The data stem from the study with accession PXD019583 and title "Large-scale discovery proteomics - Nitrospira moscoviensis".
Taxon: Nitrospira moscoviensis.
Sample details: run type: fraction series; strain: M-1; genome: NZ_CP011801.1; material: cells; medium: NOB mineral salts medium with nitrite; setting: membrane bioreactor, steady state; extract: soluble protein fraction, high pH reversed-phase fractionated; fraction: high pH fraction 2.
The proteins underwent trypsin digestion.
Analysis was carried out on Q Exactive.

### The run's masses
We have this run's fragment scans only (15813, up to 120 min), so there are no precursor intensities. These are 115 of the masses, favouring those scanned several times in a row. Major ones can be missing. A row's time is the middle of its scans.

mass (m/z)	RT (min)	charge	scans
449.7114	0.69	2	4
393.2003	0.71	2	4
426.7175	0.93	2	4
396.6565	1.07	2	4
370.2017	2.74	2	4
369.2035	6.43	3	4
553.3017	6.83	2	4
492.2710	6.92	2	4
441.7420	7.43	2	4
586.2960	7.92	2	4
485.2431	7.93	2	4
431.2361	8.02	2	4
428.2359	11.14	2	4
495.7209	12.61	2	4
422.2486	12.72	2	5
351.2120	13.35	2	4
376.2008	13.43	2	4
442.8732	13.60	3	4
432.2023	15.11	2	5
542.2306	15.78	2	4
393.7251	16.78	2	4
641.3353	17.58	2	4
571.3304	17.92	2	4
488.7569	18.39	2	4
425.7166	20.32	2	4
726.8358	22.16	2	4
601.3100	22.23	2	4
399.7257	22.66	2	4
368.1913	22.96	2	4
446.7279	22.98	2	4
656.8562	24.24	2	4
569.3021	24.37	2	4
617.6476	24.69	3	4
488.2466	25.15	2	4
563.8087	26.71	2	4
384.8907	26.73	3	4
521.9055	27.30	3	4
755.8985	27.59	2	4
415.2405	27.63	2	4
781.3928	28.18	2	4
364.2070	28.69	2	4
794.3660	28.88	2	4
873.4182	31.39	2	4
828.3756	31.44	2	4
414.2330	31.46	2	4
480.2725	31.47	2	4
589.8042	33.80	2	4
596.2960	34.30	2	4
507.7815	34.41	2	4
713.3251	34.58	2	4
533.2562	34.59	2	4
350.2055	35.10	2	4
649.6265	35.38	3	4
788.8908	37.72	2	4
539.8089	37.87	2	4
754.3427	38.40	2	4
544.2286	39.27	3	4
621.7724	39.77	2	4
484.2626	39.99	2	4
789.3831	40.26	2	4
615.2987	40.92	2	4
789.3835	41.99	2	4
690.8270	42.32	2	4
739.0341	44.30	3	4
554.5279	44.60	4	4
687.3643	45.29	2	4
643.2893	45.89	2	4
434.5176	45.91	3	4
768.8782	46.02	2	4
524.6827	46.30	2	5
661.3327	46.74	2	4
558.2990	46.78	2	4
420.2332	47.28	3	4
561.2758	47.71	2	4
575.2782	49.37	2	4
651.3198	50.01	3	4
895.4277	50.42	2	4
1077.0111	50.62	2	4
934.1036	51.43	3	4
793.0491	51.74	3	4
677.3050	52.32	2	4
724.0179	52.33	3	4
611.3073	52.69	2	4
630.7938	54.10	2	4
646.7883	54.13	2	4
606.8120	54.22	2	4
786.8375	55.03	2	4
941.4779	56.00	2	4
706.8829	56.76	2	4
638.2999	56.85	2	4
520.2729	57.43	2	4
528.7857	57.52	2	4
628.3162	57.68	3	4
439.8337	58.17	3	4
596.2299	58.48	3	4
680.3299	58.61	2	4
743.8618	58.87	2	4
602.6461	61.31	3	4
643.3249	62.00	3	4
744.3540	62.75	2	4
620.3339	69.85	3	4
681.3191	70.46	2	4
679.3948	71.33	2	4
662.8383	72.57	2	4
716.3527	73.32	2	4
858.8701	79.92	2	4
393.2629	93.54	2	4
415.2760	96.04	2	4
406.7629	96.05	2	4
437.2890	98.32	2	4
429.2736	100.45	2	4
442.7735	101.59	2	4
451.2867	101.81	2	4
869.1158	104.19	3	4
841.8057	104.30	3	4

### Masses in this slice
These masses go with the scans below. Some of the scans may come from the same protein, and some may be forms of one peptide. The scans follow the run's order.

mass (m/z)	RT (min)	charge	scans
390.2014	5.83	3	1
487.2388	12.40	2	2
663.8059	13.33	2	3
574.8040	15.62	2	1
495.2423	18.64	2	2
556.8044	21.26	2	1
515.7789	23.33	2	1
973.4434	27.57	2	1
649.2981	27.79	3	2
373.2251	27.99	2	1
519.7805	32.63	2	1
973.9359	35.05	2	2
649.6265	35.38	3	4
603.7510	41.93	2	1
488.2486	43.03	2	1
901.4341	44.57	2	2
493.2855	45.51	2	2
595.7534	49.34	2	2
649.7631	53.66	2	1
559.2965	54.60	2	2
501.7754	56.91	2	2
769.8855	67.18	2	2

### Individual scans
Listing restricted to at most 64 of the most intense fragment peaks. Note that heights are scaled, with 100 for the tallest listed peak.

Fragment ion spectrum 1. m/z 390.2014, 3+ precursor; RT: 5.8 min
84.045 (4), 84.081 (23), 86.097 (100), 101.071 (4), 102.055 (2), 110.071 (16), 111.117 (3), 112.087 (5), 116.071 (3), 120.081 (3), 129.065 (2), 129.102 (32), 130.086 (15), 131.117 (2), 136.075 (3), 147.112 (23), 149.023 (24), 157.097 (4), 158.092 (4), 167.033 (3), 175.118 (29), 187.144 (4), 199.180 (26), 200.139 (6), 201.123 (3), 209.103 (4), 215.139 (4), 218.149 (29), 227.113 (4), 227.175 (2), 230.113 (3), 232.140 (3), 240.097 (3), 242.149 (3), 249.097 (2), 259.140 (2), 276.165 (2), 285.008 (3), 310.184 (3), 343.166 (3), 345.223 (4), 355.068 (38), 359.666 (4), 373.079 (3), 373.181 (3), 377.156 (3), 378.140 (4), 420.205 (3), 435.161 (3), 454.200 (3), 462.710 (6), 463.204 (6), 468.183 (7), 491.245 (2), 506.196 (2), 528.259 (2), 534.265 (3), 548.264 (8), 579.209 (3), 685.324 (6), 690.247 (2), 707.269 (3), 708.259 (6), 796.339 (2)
Labelled peaks: 86.10 [immonium L/I]; 129.10 [y1-H2O]; 218.15 [y2]; 199.18 [a2]; 84.08 [immonium K-NH3]; 147.11 [y1]; 110.07 [immonium H]; 130.09 [y1-NH3]; 548.26 [y6]; 462.71 [y9-H2O^2]; 463.20 [y9-NH3^2]; 685.32 [y7]; 200.14 [y2-H2O]; 84.05 [immonium E-H2O]; 101.07 [immonium Q]; 201.12 [y2-NH3]; 242.15 [internal IQ]; 343.17 [y7^2]; 420.21 [y4]; 227.18 [b2]; 129.07 [internal GA]; 491.25 [y5]; 528.26 [y10^2]; 102.06 [immonium E]
Top candidate: LIQEHGASDAK 0.99
Protein: Uncharacterized protein (NITMOv2_4574, A0A0K2GK18)

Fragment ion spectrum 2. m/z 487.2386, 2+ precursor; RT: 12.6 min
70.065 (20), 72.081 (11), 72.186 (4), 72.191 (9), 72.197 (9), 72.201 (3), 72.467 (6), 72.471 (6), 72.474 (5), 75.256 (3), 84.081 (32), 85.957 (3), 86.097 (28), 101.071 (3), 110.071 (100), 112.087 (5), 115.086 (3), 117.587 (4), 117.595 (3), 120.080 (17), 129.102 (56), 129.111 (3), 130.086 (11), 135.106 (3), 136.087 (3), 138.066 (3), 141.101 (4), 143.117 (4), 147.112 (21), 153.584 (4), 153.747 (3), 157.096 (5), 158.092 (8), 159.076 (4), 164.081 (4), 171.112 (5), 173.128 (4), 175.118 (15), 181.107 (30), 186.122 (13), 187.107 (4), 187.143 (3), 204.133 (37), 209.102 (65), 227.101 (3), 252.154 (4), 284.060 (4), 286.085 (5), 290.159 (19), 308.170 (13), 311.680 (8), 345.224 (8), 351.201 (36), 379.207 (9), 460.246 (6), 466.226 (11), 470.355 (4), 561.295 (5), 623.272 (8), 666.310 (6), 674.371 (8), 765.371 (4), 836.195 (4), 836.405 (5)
Labelled peaks: 110.07 [immonium H]; 209.10 [b2]; 129.10 [y1-H2O]; 204.13 [y2]; 351.20 [y3]; 84.08 [immonium K-NH3]; 181.11 [a2]; 147.11 [y1]; 290.16 [b3-H2O]; 120.08 [immonium F]; 186.12 [y2-H2O]; 308.17 [b3]; 72.08 [immonium V]; 130.09 [y1-NH3]; 466.23 [y4]; 379.21 [b4]; 623.27 [b6]; 666.31 [y6]; 171.11 [internal AV]; 836.41 [y8]; 765.37 [y7]; 143.12 [internal AV-CO]; 187.11 [y2-NH3]
Top candidate: HAVAEN(deam)FGK 0.99
Protein: Uncharacterized protein (NITMOv2_4574, A0A0K2GK18)

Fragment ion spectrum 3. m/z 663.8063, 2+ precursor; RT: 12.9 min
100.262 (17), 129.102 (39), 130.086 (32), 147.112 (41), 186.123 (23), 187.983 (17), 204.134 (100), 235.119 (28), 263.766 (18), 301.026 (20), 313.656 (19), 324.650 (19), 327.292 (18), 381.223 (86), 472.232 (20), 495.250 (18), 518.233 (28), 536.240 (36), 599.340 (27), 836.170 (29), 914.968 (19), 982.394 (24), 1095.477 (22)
Labelled peaks: no ion series assigned
Top candidate: unassigned

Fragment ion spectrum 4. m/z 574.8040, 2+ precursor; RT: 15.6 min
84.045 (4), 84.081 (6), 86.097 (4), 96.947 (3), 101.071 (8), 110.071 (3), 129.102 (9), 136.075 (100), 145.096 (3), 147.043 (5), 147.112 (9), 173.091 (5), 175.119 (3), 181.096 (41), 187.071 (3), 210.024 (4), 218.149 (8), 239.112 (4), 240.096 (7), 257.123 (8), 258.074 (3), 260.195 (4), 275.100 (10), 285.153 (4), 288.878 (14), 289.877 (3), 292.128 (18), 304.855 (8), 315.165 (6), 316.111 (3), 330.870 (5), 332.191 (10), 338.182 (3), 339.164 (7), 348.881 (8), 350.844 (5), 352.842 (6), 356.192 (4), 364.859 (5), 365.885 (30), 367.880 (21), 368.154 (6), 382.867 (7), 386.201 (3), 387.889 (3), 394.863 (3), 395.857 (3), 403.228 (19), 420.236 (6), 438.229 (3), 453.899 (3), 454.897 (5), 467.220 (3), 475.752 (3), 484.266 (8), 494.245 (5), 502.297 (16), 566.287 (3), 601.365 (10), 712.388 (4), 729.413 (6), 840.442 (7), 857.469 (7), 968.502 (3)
Labelled peaks: 136.08 [immonium Y]; 403.23 [y4]; 292.13 [b2]; 502.30 [y5]; 332.19 [y3]; 601.37 [y6]; 275.10 [b2-NH3]; 129.10 [y1-H2O]; 147.11 [y1]; 218.15 [y2]; 101.07 [immonium Q]; 257.12 [internal QQ]; 84.08 [immonium K-NH3]; 315.17 [y3-NH3]; 84.05 [immonium Q-NH3]; 285.15 [internal VAN]; 712.39 [y7-NH3]; 356.19 [internal QQV]; 566.29 [precursor-NH3^2]; 386.20 [y4-NH3]
Top candidate: YQQQVVANAK 0.99
Protein: Serine hydroxymethyltransferase (glyA, A0A0K2G6K8)

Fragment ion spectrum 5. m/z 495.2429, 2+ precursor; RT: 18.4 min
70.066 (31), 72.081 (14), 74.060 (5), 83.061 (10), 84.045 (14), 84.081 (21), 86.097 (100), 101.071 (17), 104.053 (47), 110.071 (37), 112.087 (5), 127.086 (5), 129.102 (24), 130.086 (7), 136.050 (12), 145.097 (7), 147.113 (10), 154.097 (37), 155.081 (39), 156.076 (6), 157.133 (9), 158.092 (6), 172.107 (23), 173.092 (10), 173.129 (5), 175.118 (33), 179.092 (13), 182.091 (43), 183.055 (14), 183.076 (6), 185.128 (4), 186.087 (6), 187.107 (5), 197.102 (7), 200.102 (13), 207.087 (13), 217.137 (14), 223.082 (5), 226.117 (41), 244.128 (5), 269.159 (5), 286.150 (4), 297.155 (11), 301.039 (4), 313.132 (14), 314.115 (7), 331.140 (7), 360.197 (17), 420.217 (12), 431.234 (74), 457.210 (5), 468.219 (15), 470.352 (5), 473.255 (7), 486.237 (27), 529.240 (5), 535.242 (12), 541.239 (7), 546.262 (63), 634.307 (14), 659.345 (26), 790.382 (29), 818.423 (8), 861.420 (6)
Labelled peaks: 86.10 [immonium L/I]; 431.23 [y4]; 546.26 [y5]; 104.05 [immonium M]; 182.09 [b2-H2O]; 175.12 [y1]; 790.38 [y7]; 486.24 [precursor-H2O^2]; 659.35 [y6]; 172.11 [a2]; 101.07 [a1]; 360.20 [y3]; 313.13 [b3-H2O]; 84.05 [immonium Q-NH3]; 200.10 [b2]; 314.12 [b3-NH3]; 541.24 [b5-H2O]; 331.14 [b3]; 183.08 [b2-NH3]; 158.09 [y1-NH3]; 186.09 [internal GQ]; 861.42 [y8]; 112.09 [immonium R-NH3]; 286.15 [y2-NH3]
Top candidate: QAMIDAGQR 0.99
Protein: Putative Universal stress protein (NITMOv2_3935, A0A0K2GH84)

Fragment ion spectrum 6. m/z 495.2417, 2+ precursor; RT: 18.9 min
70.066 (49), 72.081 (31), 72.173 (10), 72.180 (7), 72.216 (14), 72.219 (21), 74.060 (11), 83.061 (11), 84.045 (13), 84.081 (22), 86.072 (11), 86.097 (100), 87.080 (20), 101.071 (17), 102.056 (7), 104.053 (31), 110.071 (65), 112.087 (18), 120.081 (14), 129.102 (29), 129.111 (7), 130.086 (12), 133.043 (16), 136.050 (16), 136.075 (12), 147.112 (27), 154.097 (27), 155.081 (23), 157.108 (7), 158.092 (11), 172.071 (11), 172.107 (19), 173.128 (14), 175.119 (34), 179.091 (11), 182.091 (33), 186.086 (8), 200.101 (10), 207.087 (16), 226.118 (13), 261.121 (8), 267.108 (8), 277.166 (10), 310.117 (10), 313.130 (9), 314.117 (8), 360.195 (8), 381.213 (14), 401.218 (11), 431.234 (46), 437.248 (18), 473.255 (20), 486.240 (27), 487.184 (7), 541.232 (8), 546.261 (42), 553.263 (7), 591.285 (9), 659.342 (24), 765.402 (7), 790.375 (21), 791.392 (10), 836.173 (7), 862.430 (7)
Same precursor as scan 5 and at about the same time. The peaks in common include scan 5's b2, y1, y3, y4, y5, y6 and y7.
Labelled peaks: 86.10 [immonium L/I]; 431.23 [y4]; 546.26 [y5]; 175.12 [y1]; 182.09 [b2-H2O]; 104.05 [immonium M]; 486.24 [precursor-H2O^2]; 659.34 [y6]; 790.38 [y7]; 172.11 [a2]; 112.09 [immonium R-NH3]; 101.07 [a1]; 84.05 [immonium Q-NH3]; 158.09 [y1-NH3]; 200.10 [b2]; 313.13 [b3-H2O]; 541.23 [b5-H2O]; 314.12 [b3-NH3]; 360.20 [y3]; 157.11 [y1-H2O]; 129.11 [immonium R]
Top candidate: QAMIDAGQR 0.99
Protein: Putative Universal stress protein (NITMOv2_3935, A0A0K2GH84)

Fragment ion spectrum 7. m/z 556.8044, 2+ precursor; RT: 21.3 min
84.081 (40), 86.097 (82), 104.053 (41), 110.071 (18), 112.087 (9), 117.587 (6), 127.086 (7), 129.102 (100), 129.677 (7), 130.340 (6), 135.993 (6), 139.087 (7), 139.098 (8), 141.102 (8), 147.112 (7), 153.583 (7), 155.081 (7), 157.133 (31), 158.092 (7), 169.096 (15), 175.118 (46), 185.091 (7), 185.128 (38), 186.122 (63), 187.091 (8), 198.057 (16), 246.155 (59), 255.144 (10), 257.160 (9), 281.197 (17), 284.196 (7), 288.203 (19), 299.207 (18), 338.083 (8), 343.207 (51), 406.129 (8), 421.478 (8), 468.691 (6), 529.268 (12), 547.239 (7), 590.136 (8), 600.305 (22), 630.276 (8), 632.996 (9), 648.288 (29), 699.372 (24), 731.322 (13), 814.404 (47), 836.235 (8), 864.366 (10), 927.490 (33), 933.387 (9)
Labelled peaks: 86.10 [immonium L/I]; 186.12 [b2]; 343.21 [y3]; 814.40 [y8]; 175.12 [y1]; 84.08 [immonium K-NH3]; 927.49 [y9]; 699.37 [y7]; 600.31 [y6]; 299.21 [b3]; 281.20 [b3-H2O]; 169.10 [b2-NH3]; 529.27 [y5]; 255.14 [y2-NH3]; 257.16 [b5^2]; 112.09 [immonium R-NH3]; 158.09 [y1-NH3]
Top candidate: GKIDVAADAPR 0.99
Protein: Leucine--tRNA ligase (leuS, A0A0K2GJ43)

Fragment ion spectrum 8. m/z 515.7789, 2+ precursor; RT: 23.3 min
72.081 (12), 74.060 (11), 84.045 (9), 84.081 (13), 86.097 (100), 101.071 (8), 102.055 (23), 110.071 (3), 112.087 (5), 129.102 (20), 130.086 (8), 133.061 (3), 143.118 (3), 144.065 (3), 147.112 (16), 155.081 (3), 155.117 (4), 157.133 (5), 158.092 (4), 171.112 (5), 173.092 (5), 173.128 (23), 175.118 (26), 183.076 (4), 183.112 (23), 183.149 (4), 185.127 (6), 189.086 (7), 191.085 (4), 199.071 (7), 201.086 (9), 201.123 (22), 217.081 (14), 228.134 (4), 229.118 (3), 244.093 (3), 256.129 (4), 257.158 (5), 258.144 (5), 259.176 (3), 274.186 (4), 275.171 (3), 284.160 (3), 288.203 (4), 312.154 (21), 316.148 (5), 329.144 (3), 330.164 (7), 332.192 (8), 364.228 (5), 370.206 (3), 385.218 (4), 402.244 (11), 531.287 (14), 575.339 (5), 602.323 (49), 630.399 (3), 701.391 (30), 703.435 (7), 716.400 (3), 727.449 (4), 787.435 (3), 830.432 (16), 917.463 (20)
Labelled peaks: 86.10 [immonium L/I]; 602.32 [y5]; 701.39 [y6]; 175.12 [y1]; 173.13 [a2]; 102.06 [immonium E]; 183.11 [b2-H2O]; 201.12 [b2]; 312.15 [b3-H2O]; 917.46 [y8]; 830.43 [y7]; 217.08 [internal SE]; 531.29 [y4]; 72.08 [immonium V]; 402.24 [y3]; 84.05 [immonium E-H2O]; 201.09 [internal AE]; 101.07 [immonium Q]; 189.09 [internal SE-CO]; 330.16 [b3]; 199.07 [internal SE-H2O]; 171.11 [internal VA]; 316.15 [internal SEV]; 257.16 [y2-NH3]; 173.09 [internal AE-CO]; 112.09 [immonium R-NH3]; 158.09 [y1-NH3]; 228.13 [internal QV]; 274.19 [y2]; 385.22 [y3-NH3]; 183.08 [internal AE-H2O]; 329.14 [internal AEQ]; 143.12 [internal VA-CO]; 229.12 [internal EV]
Top candidate: LSEVAEQVR 0.99
Protein: Uncharacterized protein (NITMOv2_4574, A0A0K2GK18)

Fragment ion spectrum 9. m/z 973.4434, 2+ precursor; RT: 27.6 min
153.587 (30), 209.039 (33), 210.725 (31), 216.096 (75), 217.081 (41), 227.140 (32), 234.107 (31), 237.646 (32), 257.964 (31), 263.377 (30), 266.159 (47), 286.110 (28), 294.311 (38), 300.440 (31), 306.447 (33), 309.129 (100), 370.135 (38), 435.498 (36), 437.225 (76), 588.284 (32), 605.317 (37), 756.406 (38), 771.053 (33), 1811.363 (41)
Labelled peaks: 309.13 [b3]; 437.23 [b4]; 216.10 [y2-H2O]; 266.16 [internal HK]; 217.08 [y2-NH3]; 605.32 [b6]; 588.28 [b6-NH3]; 234.11 [y2]
Top candidate: NGHKPAPVSTTFTDGDSQS 0.60 or something unlisted 0.40
Protein: Uncharacterized protein (NITMOv2_4574, A0A0K2GK18), if the peptide is right

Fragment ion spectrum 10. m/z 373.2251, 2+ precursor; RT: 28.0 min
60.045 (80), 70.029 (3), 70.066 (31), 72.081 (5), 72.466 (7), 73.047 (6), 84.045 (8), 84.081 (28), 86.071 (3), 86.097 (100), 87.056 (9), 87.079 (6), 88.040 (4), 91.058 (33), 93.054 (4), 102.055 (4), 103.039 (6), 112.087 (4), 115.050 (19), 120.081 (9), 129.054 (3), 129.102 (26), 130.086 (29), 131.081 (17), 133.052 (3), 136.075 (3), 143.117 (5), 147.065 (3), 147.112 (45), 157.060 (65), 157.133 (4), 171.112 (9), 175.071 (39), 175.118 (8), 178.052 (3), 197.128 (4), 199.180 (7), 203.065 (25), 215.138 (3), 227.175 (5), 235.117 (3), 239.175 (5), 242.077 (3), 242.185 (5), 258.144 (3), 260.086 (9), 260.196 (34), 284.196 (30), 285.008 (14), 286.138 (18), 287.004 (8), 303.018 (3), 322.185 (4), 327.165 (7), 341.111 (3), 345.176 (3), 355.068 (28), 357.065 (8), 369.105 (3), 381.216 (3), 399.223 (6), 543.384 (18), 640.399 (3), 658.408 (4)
Labelled peaks: 86.10 [immonium L/I]; 60.05 [a1]; 147.11 [y1]; 175.07 [a2]; 260.20 [y2]; 284.20 [internal GLL]; 130.09 [y1-NH3]; 84.08 [immonium K-NH3]; 129.10 [y1-H2O]; 203.07 [b2]; 286.14 [internal DGL]; 543.38 [y5]; 171.11 [internal GL]; 260.09 [b3]; 199.18 [internal LL-CO]; 399.22 [internal DGLL]; 242.19 [y2-H2O]; 143.12 [internal GL-CO]; 227.18 [internal LL]; 658.41 [y6]; 88.04 [immonium D]; 242.08 [b3-H2O]; 640.40 [y6-H2O]
Top candidate: SDGLLLK 0.99
Protein: Uncharacterized protein (NITMOv2_1154, A0A0K2G9G9)

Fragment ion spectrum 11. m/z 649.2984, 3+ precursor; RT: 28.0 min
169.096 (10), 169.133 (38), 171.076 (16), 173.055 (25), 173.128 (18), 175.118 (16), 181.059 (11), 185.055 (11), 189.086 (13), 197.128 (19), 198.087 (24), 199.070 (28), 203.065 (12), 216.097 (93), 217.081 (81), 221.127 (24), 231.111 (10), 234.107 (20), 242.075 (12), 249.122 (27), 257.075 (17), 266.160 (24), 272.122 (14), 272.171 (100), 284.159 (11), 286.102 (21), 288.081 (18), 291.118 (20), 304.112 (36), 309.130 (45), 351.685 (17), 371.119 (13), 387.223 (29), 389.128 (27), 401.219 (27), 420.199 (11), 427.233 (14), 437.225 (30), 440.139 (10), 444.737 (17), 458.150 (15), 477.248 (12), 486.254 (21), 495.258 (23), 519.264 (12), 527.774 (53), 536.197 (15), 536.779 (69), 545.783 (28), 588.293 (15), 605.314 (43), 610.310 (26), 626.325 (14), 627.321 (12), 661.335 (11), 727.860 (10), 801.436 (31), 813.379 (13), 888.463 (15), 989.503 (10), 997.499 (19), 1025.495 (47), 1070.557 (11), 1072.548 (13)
Labelled peaks: 216.10 [y2-H2O]; 217.08 [y2-NH3]; 536.78 [b11-H2O^2]; 309.13 [b3]; 605.31 [b6]; 169.13 [internal PV-CO]; 304.11 [y3-NH3]; 801.44 [b8]; 437.23 [b4]; 545.78 [b11^2]; 249.12 [internal TF]; 401.22 [b8^2]; 389.13 [internal TDGD]; 610.31 [b12-H2O^2]; 173.06 [internal DG]; 266.16 [internal HK]; 221.13 [internal TF-CO]; 495.26 [b10^2]; 486.25 [b10-H2O^2]; 234.11 [y2]; 291.12 [b3-H2O]; 197.13 [internal PV]; 288.08 [internal DGD]; 351.69 [b7^2]; 444.74 [b9^2]; 171.08 [internal ST-H2O]; 888.46 [b9]; 588.29 [b6-NH3]; 813.38 [b16^2]; 1072.55 [b11-H2O]; 189.09 [internal ST]; 203.07 [internal DS]; 284.16 [internal PVS]; 420.20 [b4-NH3]; 661.34 [b13-NH3^2]; 185.06 [internal DS-H2O]; 989.50 [b10]; 231.11 [internal TF-H2O]; 169.10 [internal PA]
Top candidate: NGHKPAPVSTTFTDGDSQS 0.99
Protein: Uncharacterized protein (NITMOv2_4574, A0A0K2GK18)

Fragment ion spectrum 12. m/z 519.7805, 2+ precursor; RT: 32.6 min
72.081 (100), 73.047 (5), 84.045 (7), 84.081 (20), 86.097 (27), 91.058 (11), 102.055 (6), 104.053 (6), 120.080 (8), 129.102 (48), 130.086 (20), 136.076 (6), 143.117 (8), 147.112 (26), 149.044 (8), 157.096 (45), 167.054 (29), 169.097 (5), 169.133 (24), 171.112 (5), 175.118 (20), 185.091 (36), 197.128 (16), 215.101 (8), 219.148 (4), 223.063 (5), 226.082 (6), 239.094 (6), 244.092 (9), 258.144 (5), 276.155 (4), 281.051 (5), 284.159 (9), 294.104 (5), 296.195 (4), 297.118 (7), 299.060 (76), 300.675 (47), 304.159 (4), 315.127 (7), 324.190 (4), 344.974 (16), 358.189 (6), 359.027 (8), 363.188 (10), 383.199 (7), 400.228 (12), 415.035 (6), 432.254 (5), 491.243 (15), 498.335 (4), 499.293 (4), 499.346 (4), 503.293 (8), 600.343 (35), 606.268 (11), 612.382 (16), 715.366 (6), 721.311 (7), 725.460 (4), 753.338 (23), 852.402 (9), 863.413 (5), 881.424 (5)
Labelled peaks: 72.08 [immonium V]; 300.68 [y5^2]; 600.34 [y5]; 86.10 [immonium L/I]; 84.08 [immonium K-NH3]; 175.12 [y1]; 197.13 [a2]; 503.29 [y4]; 84.05 [a1]; 102.06 [immonium E]; 715.37 [y6]; 358.19 [y6^2]; 432.25 [y3]; 296.20 [a3]; 324.19 [b3]; 304.16 [y2]
Top candidate: (pyro)-QLVDPAKER 0.99
Protein: Leucine--tRNA ligase (leuS, A0A0K2GJ43)
Probable second peptide in the scan: ENAILVPQR, charge 2, m/z 520.30; its peaks: 244.09 [b2]; 315.13 [b3]; 400.23 [y3]; 499.29 [y4]; 612.38 [y5]; 725.46 [y6]

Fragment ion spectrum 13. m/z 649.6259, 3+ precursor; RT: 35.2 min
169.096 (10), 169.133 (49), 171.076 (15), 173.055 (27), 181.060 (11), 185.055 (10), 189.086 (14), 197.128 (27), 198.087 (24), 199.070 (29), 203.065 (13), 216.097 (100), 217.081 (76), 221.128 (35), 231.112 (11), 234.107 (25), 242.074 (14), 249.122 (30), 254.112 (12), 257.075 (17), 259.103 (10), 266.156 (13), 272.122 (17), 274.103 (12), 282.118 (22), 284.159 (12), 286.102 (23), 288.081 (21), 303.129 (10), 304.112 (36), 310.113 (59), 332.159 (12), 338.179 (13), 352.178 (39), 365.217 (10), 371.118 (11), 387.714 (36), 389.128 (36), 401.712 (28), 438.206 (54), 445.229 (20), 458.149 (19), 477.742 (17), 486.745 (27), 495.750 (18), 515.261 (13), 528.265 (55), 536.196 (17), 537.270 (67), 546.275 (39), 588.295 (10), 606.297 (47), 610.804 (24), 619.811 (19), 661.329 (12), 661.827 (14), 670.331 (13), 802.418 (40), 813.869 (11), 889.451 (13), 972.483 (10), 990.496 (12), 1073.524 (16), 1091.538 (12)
Against scan 11, the neutral mass is about 0.98 Da heavier. Recurring here: scan 11's y2. Moved by the same mass, divided by the ion's charge: that scan's b3 to 310.11, b4 to 438.21, b6 to 606.30, b7^2 to 352.18, b8 to 802.42.
Labelled peaks: 216.10 [y2-H2O]; 217.08 [y2-NH3]; 537.27 [b11-H2O^2]; 310.11 [b3]; 438.21 [b4]; 169.13 [internal PV-CO]; 606.30 [b6]; 802.42 [b8]; 546.28 [b11^2]; 352.18 [b7^2]; 304.11 [y3-NH3]; 389.13 [internal TDGD]; 221.13 [internal TF-CO]; 249.12 [internal TF]; 401.71 [b8^2]; 197.13 [internal PV]; 173.06 [b2]; 486.75 [b10-H2O^2]; 234.11 [y2]; 610.80 [b12-H2O^2]; 282.12 [a3]; 288.08 [internal DGD]; 445.23 [b9^2]; 619.81 [b12^2]; 495.75 [b10^2]; 1073.52 [b11-H2O]; 171.08 [internal ST-H2O]; 189.09 [internal ST]; 661.83 [b13-H2O^2 M+1]; 203.07 [internal DS]; 889.45 [b9]; 670.33 [b13^2]; 661.33 [b13-H2O^2]; 990.50 [b10]; 274.10 [internal TDG]; 284.16 [internal PVS]; 1091.54 [b11]; 231.11 [internal TF-H2O]; 813.87 [b16^2]; 365.22 [internal PAPV]; 972.48 [b10-H2O]; 185.06 [internal DS-H2O]; 303.13 [y3-H2O]; 169.10 [internal PA]
Top candidate: N(deam)GHKPAPVSTTFTDGDSQS 0.95
Protein: Uncharacterized protein (NITMOv2_4574, A0A0K2GK18)

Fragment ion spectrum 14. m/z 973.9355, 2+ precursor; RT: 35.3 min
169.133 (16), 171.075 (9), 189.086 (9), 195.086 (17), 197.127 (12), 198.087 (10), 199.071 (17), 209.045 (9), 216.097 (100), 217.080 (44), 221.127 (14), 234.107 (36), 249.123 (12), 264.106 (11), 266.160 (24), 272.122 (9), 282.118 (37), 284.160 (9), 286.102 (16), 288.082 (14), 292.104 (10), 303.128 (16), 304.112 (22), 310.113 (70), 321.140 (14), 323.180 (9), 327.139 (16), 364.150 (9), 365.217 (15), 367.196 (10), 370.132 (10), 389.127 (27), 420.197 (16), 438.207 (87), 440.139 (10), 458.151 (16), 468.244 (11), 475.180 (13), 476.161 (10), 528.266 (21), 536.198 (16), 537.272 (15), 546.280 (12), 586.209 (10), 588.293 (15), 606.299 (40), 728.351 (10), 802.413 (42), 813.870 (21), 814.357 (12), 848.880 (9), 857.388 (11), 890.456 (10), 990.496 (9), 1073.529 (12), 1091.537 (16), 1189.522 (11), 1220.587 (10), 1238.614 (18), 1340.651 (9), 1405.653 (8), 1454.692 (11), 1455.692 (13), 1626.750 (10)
The same neutral mass as scan 13, in a different charge state and at about the same time. The peaks in common include that scan's b4, b6, b8, b10, b11, b11^2, b16^2 and y2.
Labelled peaks: 216.10 [y2-H2O]; 438.21 [b4]; 310.11 [b3]; 217.08 [y2-NH3]; 802.41 [b8]; 606.30 [b6]; 282.12 [a3]; 234.11 [y2]; 389.13 [internal TDGD]; 266.16 [internal HK]; 304.11 [y3-NH3]; 813.87 [b16^2]; 1238.61 [b12]; 195.09 [internal GH]; 303.13 [y3-H2O]; 420.20 [b4-H2O]; 1091.54 [b11]; 169.13 [internal PV-CO]; 588.29 [b6-H2O]; 365.22 [internal PAPV]; 537.27 [b11-H2O^2]; 288.08 [internal DGD]; 321.14 [y3]; 221.13 [internal TF-CO]; 475.18 [y5-H2O]; 1455.69 [b14 M+1]; 1073.53 [b11-H2O]; 546.28 [b11^2]; 197.13 [internal PV]; 249.12 [internal TF]; 857.39 [b17^2]; 1454.69 [b14]; 476.16 [y5-NH3]; 1220.59 [b12-H2O]; 292.10 [b3-H2O]; 1626.75 [b16]; 189.09 [internal ST]; 848.88 [b17-NH3^2]; 990.50 [b10]; 364.15 [internal FTD]; 323.18 [internal GHK]; 284.16 [internal PVS]; 171.08 [internal ST-H2O]
Top candidate: N(deam)GHKPAPVSTTFTDGDSQS 0.98
Protein: Uncharacterized protein (NITMOv2_4574, A0A0K2GK18)

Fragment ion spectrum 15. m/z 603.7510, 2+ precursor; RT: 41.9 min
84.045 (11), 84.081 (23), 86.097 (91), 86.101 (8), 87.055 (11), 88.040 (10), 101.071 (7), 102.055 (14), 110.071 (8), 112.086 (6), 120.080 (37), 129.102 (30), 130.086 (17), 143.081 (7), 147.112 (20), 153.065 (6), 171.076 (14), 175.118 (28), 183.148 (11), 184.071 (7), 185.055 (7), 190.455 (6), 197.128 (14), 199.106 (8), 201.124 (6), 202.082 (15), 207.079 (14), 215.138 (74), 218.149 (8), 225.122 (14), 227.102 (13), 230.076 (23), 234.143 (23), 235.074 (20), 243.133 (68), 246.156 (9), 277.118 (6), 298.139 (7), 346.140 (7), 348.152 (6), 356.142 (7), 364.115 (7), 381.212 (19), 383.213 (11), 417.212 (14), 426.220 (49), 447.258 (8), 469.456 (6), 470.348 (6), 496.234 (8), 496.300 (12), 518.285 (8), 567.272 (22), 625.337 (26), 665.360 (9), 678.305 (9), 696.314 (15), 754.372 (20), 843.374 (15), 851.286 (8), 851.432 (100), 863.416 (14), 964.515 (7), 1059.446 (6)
Labelled peaks: 120.08 [immonium F]; 129.10 [y1-H2O]; 84.08 [immonium K-NH3]; 234.14 [y2]; 567.27 [y5]; 235.07 [b2]; 147.11 [y1]; 381.21 [y3]; 130.09 [y1-NH3]; 696.31 [y6]; 843.37 [y7]; 207.08 [a2]; 171.08 [b2-CH4SO]; 102.06 [immonium E]; 84.05 [immonium E-H2O]; 88.04 [immonium D]; 678.31 [y6-H2O]; 496.23 [y4]; 364.12 [b3]; 1059.45 [y9]; 348.15 [internal FEA]
Top candidate: M(ox)SEFEADFSK 0.99
Protein: Uncharacterized protein (NITMOv2_4282, A0A0K2GIG8)
Probable second peptide in the scan: ELLPEELHAR, charge 2, m/z 603.82; its peaks: 175.12 [y1]; 243.13 [b2]; 246.16 [y2]; 383.21 [y3]; 625.34 [y5]; 851.43 [y7]; 964.52 [y8]

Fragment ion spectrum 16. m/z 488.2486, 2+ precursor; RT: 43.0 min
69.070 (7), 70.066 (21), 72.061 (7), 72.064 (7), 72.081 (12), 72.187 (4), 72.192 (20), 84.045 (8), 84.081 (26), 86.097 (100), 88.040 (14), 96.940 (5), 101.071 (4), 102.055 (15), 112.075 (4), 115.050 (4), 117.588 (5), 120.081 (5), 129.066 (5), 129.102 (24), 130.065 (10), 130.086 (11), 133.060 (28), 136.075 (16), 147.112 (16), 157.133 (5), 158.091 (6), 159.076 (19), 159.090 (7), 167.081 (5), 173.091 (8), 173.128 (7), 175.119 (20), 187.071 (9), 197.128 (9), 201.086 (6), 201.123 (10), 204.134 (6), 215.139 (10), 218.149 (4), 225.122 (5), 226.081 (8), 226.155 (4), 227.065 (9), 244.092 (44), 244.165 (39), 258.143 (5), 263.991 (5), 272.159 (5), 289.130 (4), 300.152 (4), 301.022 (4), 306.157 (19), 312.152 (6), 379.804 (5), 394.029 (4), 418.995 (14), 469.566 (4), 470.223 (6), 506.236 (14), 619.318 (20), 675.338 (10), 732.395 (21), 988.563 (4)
Labelled peaks: 86.10 [immonium L/I]; 244.09 [b2]; 732.40 [y6]; 619.32 [y5]; 175.12 [y1]; 306.16 [y2]; 102.06 [immonium E]; 506.24 [y4]; 88.04 [a1]; 227.07 [b2-NH3]; 84.05 [immonium E-H2O]; 226.08 [b2-H2O]; 158.09 [y1-NH3]; 289.13 [y2-NH3]; 101.07 [immonium Q]
Top candidate: DQILAEMR 0.99
Protein: Cytochrome c (NITMOv2_3980, A0A0K2GHM1)

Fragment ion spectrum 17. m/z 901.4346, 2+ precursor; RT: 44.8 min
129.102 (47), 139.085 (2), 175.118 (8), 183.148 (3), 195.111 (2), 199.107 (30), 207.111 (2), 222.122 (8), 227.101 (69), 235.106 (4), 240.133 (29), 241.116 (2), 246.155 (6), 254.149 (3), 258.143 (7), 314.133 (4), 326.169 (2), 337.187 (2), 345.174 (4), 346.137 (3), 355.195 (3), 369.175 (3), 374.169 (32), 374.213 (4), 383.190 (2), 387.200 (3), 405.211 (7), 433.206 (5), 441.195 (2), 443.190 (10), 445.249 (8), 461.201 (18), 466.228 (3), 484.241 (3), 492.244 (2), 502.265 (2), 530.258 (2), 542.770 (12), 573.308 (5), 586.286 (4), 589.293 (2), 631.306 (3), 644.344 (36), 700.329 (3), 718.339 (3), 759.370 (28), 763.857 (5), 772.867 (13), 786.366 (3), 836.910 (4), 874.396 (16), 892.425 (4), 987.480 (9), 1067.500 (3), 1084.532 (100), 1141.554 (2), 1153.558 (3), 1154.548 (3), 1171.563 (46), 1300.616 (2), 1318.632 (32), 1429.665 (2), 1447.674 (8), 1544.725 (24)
Labelled peaks: 1084.53 [y10]; 227.10 [internal PE]; 1171.56 [y11]; 644.34 [y6]; 1318.63 [y12]; 374.17 [internal PEF]; 199.11 [internal PE-CO]; 240.13 [b2-H2O]; 759.37 [y7]; 1544.73 [y14]; 461.20 [internal PEFS]; 874.40 [y8]; 772.87 [y14^2]; 542.77 [y10^2]; 987.48 [y9]; 175.12 [y1]; 445.25 [y4]; 1447.67 [y13]; 258.14 [b2]; 246.16 [y2]; 573.31 [y5]; 763.86 [y14-H2O^2]; 892.43 [precursor-H2O^2]; 235.11 [internal FS]; 374.21 [y3]; 836.91 [y15^2]; 586.29 [y11^2]; 484.24 [b4]; 718.34 [b6]; 1067.50 [y10-NH3]; 1153.56 [y11-H2O]; 466.23 [b4-H2O]; 631.31 [b5]; 355.20 [b3]; 700.33 [b6-H2O]; 502.27 [internal KPEF]; 1429.67 [y13-H2O]; 441.20 [internal PLDD]; 337.19 [b3-H2O]; 326.17 [internal PLD]; 1300.62 [y12-H2O]; 241.12 [b2-NH3]; 207.11 [internal FS-CO]
Top candidate: EKPEFSPLDDAQAQAR 0.99
Protein: Uncharacterized protein (NITMOv2_4574, A0A0K2GK18)

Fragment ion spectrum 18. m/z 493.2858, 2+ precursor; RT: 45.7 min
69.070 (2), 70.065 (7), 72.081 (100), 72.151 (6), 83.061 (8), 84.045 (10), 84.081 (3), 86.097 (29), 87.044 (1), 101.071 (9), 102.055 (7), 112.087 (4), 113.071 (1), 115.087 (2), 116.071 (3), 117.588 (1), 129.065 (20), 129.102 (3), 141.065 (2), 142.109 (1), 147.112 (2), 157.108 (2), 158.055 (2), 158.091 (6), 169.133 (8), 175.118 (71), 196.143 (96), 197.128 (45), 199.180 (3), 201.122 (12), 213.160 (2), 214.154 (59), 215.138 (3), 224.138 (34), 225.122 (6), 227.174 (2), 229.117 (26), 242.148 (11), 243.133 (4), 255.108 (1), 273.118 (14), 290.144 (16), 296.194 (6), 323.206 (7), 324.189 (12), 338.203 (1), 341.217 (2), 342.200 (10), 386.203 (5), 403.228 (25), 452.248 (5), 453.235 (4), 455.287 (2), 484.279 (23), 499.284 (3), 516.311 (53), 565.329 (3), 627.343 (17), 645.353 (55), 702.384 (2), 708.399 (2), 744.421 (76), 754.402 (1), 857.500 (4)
Labelled peaks: 72.08 [immonium V]; 744.42 [y6]; 175.12 [y1]; 214.15 [a2]; 645.35 [y5]; 516.31 [y4]; 224.14 [b2-H2O]; 86.10 [immonium L/I]; 229.12 [internal VE]; 403.23 [y3]; 484.28 [precursor-H2O^2]; 627.34 [y5-H2O]; 290.14 [y2]; 273.12 [y2-NH3]; 201.12 [internal VE-CO]; 324.19 [b3-NH3]; 242.15 [b2]; 342.20 [internal IVE]; 84.05 [immonium E-H2O]; 101.07 [a1]; 323.21 [b3-H2O]; 102.06 [immonium E]; 225.12 [b2-NH3]; 158.09 [y1-NH3]; 386.20 [y3-NH3]; 452.25 [b4-H2O]; 243.13 [internal EL]; 453.24 [b4-NH3]; 112.09 [immonium R-NH3]; 857.50 [y7]; 565.33 [b5-H2O]; 499.28 [y4-NH3]; 199.18 [internal LI-CO]; 215.14 [internal EL-CO]; 227.17 [internal LI]; 157.11 [y1-H2O]; 213.16 [internal IV]; 341.22 [b3]; 455.29 [internal IVEL]
Top candidate: QIVELIDR 0.99
Protein: Serine hydroxymethyltransferase (glyA, A0A0K2G6K8)

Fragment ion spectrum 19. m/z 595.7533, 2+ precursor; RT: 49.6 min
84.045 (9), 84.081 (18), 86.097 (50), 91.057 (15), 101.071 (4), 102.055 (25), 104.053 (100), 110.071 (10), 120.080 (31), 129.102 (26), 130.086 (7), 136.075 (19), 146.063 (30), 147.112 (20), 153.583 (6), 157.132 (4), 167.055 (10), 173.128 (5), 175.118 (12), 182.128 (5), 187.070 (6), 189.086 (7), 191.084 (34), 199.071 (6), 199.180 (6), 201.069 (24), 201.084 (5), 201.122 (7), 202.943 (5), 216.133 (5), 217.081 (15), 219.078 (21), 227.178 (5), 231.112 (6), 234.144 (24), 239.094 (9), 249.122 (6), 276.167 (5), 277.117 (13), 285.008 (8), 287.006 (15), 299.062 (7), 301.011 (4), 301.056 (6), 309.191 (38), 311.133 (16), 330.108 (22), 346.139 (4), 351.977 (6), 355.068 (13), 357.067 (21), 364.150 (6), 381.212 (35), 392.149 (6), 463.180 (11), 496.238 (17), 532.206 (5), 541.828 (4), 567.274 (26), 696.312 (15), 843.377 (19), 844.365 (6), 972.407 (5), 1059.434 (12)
Against scan 15, the neutral mass is about 16.00 Da lighter. Recurring here: scan 15's y1, y2, y3, y4, y5, y6 and y7. Shifted by that mass: scan 15's b2 to 219.08.
Labelled peaks: 104.05 [immonium M]; 381.21 [y3]; 191.08 [a2]; 120.08 [immonium F]; 567.27 [y5]; 129.10 [y1-H2O]; 102.06 [immonium E]; 234.14 [y2]; 201.07 [b2-H2O]; 330.11 [b3-H2O]; 219.08 [b2]; 147.11 [y1]; 843.38 [y7]; 84.08 [immonium K-NH3]; 496.24 [y4]; 696.31 [y6]; 217.08 [internal SE]; 277.12 [internal EF]; 463.18 [internal FEAD]; 84.05 [immonium E-H2O]; 130.09 [y1-NH3]; 189.09 [internal SE-CO]; 187.07 [internal AD]; 199.07 [internal SE-H2O]; 364.15 [internal SEF]; 249.12 [internal EF-CO]; 201.08 [internal EA]; 216.13 [y2-H2O]; 346.14 [internal SEF-H2O]
Top candidate: MSEFEADFSK 0.99
Protein: Uncharacterized protein (NITMOv2_4282, A0A0K2GIG8)

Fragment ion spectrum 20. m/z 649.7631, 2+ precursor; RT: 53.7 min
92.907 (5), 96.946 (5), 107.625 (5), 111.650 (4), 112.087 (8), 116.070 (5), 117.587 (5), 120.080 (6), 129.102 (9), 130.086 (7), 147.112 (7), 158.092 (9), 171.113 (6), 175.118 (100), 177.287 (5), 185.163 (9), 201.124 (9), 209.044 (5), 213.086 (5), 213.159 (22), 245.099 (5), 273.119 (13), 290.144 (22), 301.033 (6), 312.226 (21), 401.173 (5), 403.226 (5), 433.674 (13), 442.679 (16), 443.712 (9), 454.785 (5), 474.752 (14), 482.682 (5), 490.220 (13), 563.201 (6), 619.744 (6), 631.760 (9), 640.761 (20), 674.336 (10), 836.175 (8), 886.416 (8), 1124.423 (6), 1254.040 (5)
Labelled peaks: no ion series assigned
Top candidate: no confident match

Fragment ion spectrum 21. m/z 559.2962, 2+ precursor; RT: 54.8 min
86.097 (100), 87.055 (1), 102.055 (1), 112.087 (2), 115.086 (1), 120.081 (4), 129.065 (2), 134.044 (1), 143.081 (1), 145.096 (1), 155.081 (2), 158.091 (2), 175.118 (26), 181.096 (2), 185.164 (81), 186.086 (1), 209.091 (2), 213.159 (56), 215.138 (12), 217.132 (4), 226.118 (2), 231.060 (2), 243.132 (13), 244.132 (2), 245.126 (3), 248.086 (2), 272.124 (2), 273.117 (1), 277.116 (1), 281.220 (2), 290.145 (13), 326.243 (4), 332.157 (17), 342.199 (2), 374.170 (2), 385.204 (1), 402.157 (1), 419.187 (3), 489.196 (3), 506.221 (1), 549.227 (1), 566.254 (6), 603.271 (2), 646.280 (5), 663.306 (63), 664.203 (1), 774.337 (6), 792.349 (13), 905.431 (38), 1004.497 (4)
Labelled peaks: 86.10 [immonium L/I]; 185.16 [a2]; 663.31 [y5]; 213.16 [b2]; 905.43 [y7]; 175.12 [y1]; 332.16 [y5^2]; 792.35 [y6]; 290.15 [y2]; 243.13 [internal IE]; 215.14 [internal IE-CO]; 774.34 [y6-H2O]; 566.25 [y4]; 646.28 [y5-NH3]; 217.13 [internal PF-CO]; 326.24 [b3]; 120.08 [immonium F]; 1004.50 [y8]; 245.13 [internal PF]; 419.19 [y3]; 489.20 [internal PFED]; 374.17 [internal EPF]; 158.09 [y1-NH3]; 112.09 [immonium R-NH3]; 342.20 [internal VIE]; 402.16 [y3-NH3]; 102.06 [immonium E]; 273.12 [y2-NH3]; 277.12 [internal FE]; 549.23 [y4-NH3]
Top candidate: IVIEPFEDR 0.99
Protein: Lipoprotein (NITMOv2_0584, A0A0K2G7W4)

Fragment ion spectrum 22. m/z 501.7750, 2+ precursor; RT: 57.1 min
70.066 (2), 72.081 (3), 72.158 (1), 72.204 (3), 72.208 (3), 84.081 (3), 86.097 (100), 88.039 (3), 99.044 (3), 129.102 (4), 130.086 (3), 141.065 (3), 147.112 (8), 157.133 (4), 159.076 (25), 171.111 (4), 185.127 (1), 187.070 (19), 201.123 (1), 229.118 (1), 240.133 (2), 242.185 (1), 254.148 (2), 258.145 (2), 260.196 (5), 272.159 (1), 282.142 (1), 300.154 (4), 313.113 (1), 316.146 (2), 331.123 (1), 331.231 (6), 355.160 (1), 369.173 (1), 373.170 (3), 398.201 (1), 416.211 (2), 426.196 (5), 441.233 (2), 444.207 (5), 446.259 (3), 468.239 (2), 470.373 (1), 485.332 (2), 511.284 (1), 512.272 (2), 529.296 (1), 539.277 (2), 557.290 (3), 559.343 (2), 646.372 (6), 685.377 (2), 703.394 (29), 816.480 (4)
Labelled peaks: 86.10 [immonium L/I]; 703.39 [y7]; 159.08 [a2]; 187.07 [b2]; 147.11 [y1]; 331.23 [y3]; 646.37 [y6]; 444.21 [b5]; 260.20 [y2]; 426.20 [b5-H2O]; 816.48 [y8]; 129.10 [y1-H2O]; 300.15 [b3]; 157.13 [internal AI-CO]; 171.11 [internal IG]; 446.26 [y4]; 373.17 [internal GSLD]; 130.09 [y1-NH3]; 557.29 [b6]; 88.04 [a1]; 84.08 [immonium K-NH3]; 240.13 [internal IGS-H2O]; 559.34 [y5]; 316.15 [internal SLD]; 539.28 [b6-H2O]; 258.15 [internal IGS]; 416.21 [a5]; 185.13 [internal AI]; 529.30 [a6]; 272.16 [a3]; 229.12 [internal LD]; 282.14 [b3-H2O]; 201.12 [internal SL]; 242.19 [y2-H2O]
Top candidate: DAIGSLDALK 0.99
Protein: Serine hydroxymethyltransferase (glyA, A0A0K2G6K8)

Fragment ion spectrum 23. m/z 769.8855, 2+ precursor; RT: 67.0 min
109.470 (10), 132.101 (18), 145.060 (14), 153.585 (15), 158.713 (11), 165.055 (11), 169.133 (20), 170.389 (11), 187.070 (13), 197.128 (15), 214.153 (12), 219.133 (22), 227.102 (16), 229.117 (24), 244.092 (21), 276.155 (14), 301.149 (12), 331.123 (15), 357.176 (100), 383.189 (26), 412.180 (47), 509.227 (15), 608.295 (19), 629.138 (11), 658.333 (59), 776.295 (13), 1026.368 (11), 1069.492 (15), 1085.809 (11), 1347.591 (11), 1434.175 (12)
Labelled peaks: 357.18 [b3]; 658.33 [y7]; 412.18 [internal PEGQ]; 383.19 [internal PVGE]; 229.12 [b2]; 219.13 [y2]; 244.09 [internal GEG]; 132.10 [y1]; 331.12 [internal GEGS]; 276.16 [y3]
Top candidate: LDQIPEGQPVGEGSL 0.90
Protein: Penicillin-binding protein 1A (mrcA, A0A0K2GID9)

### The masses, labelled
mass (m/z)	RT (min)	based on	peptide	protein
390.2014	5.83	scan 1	LIQEHGASDAK	Uncharacterized protein (A0A0K2GK18)
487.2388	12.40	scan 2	HAVAEN(deam)FGK	Uncharacterized protein (A0A0K2GK18)
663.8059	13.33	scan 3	unknown	-
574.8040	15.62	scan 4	YQQQVVANAK	glyA
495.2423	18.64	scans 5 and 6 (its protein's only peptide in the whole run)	QAMIDAGQR	Putative Universal stress protein (A0A0K2GH84) (rests on one peptide)
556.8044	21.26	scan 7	GKIDVAADAPR	leuS
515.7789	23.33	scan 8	LSEVAEQVR	Uncharacterized protein (A0A0K2GK18)
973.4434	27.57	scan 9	NGHKPAPVSTTFTDGDSQS (uncertain)	Uncharacterized protein (A0A0K2GK18), if the peptide is right
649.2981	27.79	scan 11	NGHKPAPVSTTFTDGDSQS	Uncharacterized protein (A0A0K2GK18)
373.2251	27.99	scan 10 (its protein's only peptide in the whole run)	SDGLLLK	Uncharacterized protein (A0A0K2G9G9) (rests on one peptide)
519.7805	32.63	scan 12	(pyro)-QLVDPAKER	leuS
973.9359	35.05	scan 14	N(deam)GHKPAPVSTTFTDGDSQS	Uncharacterized protein (A0A0K2GK18)
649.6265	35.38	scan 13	N(deam)GHKPAPVSTTFTDGDSQS	Uncharacterized protein (A0A0K2GK18)
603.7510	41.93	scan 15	M(ox)SEFEADFSK	Uncharacterized protein (A0A0K2GIG8)
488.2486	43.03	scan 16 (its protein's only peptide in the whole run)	DQILAEMR	Cytochrome c (A0A0K2GHM1) (rests on one peptide)
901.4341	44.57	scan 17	EKPEFSPLDDAQAQAR	Uncharacterized protein (A0A0K2GK18)
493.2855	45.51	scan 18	QIVELIDR	glyA
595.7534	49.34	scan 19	MSEFEADFSK	Uncharacterized protein (A0A0K2GIG8)
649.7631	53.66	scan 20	unknown	-
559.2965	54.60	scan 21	IVIEPFEDR	Lipoprotein (A0A0K2G7W4)
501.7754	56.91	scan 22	DAIGSLDALK	glyA
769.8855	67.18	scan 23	LDQIPEGQPVGEGSL	mrcA

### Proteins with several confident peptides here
- Scans 1, 2, 8, 11, 13, 14 and 17: 5 peptides of Uncharacterized protein (NITMOv2_4574, A0A0K2GK18). These scans cover residues 26-34, 124-139, 190-198 and 216-245 of its 245 residues. Scan 9 may belong here too.
- Scans 4, 18 and 22: 3 peptides of Serine hydroxymethyltransferase (glyA, A0A0K2G6K8). These scans cover residues 3-12, 288-297 and 382-389 of its 420 residues.
- Scans 7 and 12: 2 peptides of Leucine--tRNA ligase (leuS, A0A0K2GJ43). These scans cover residues 520-528 and 766-776 of its 811 residues.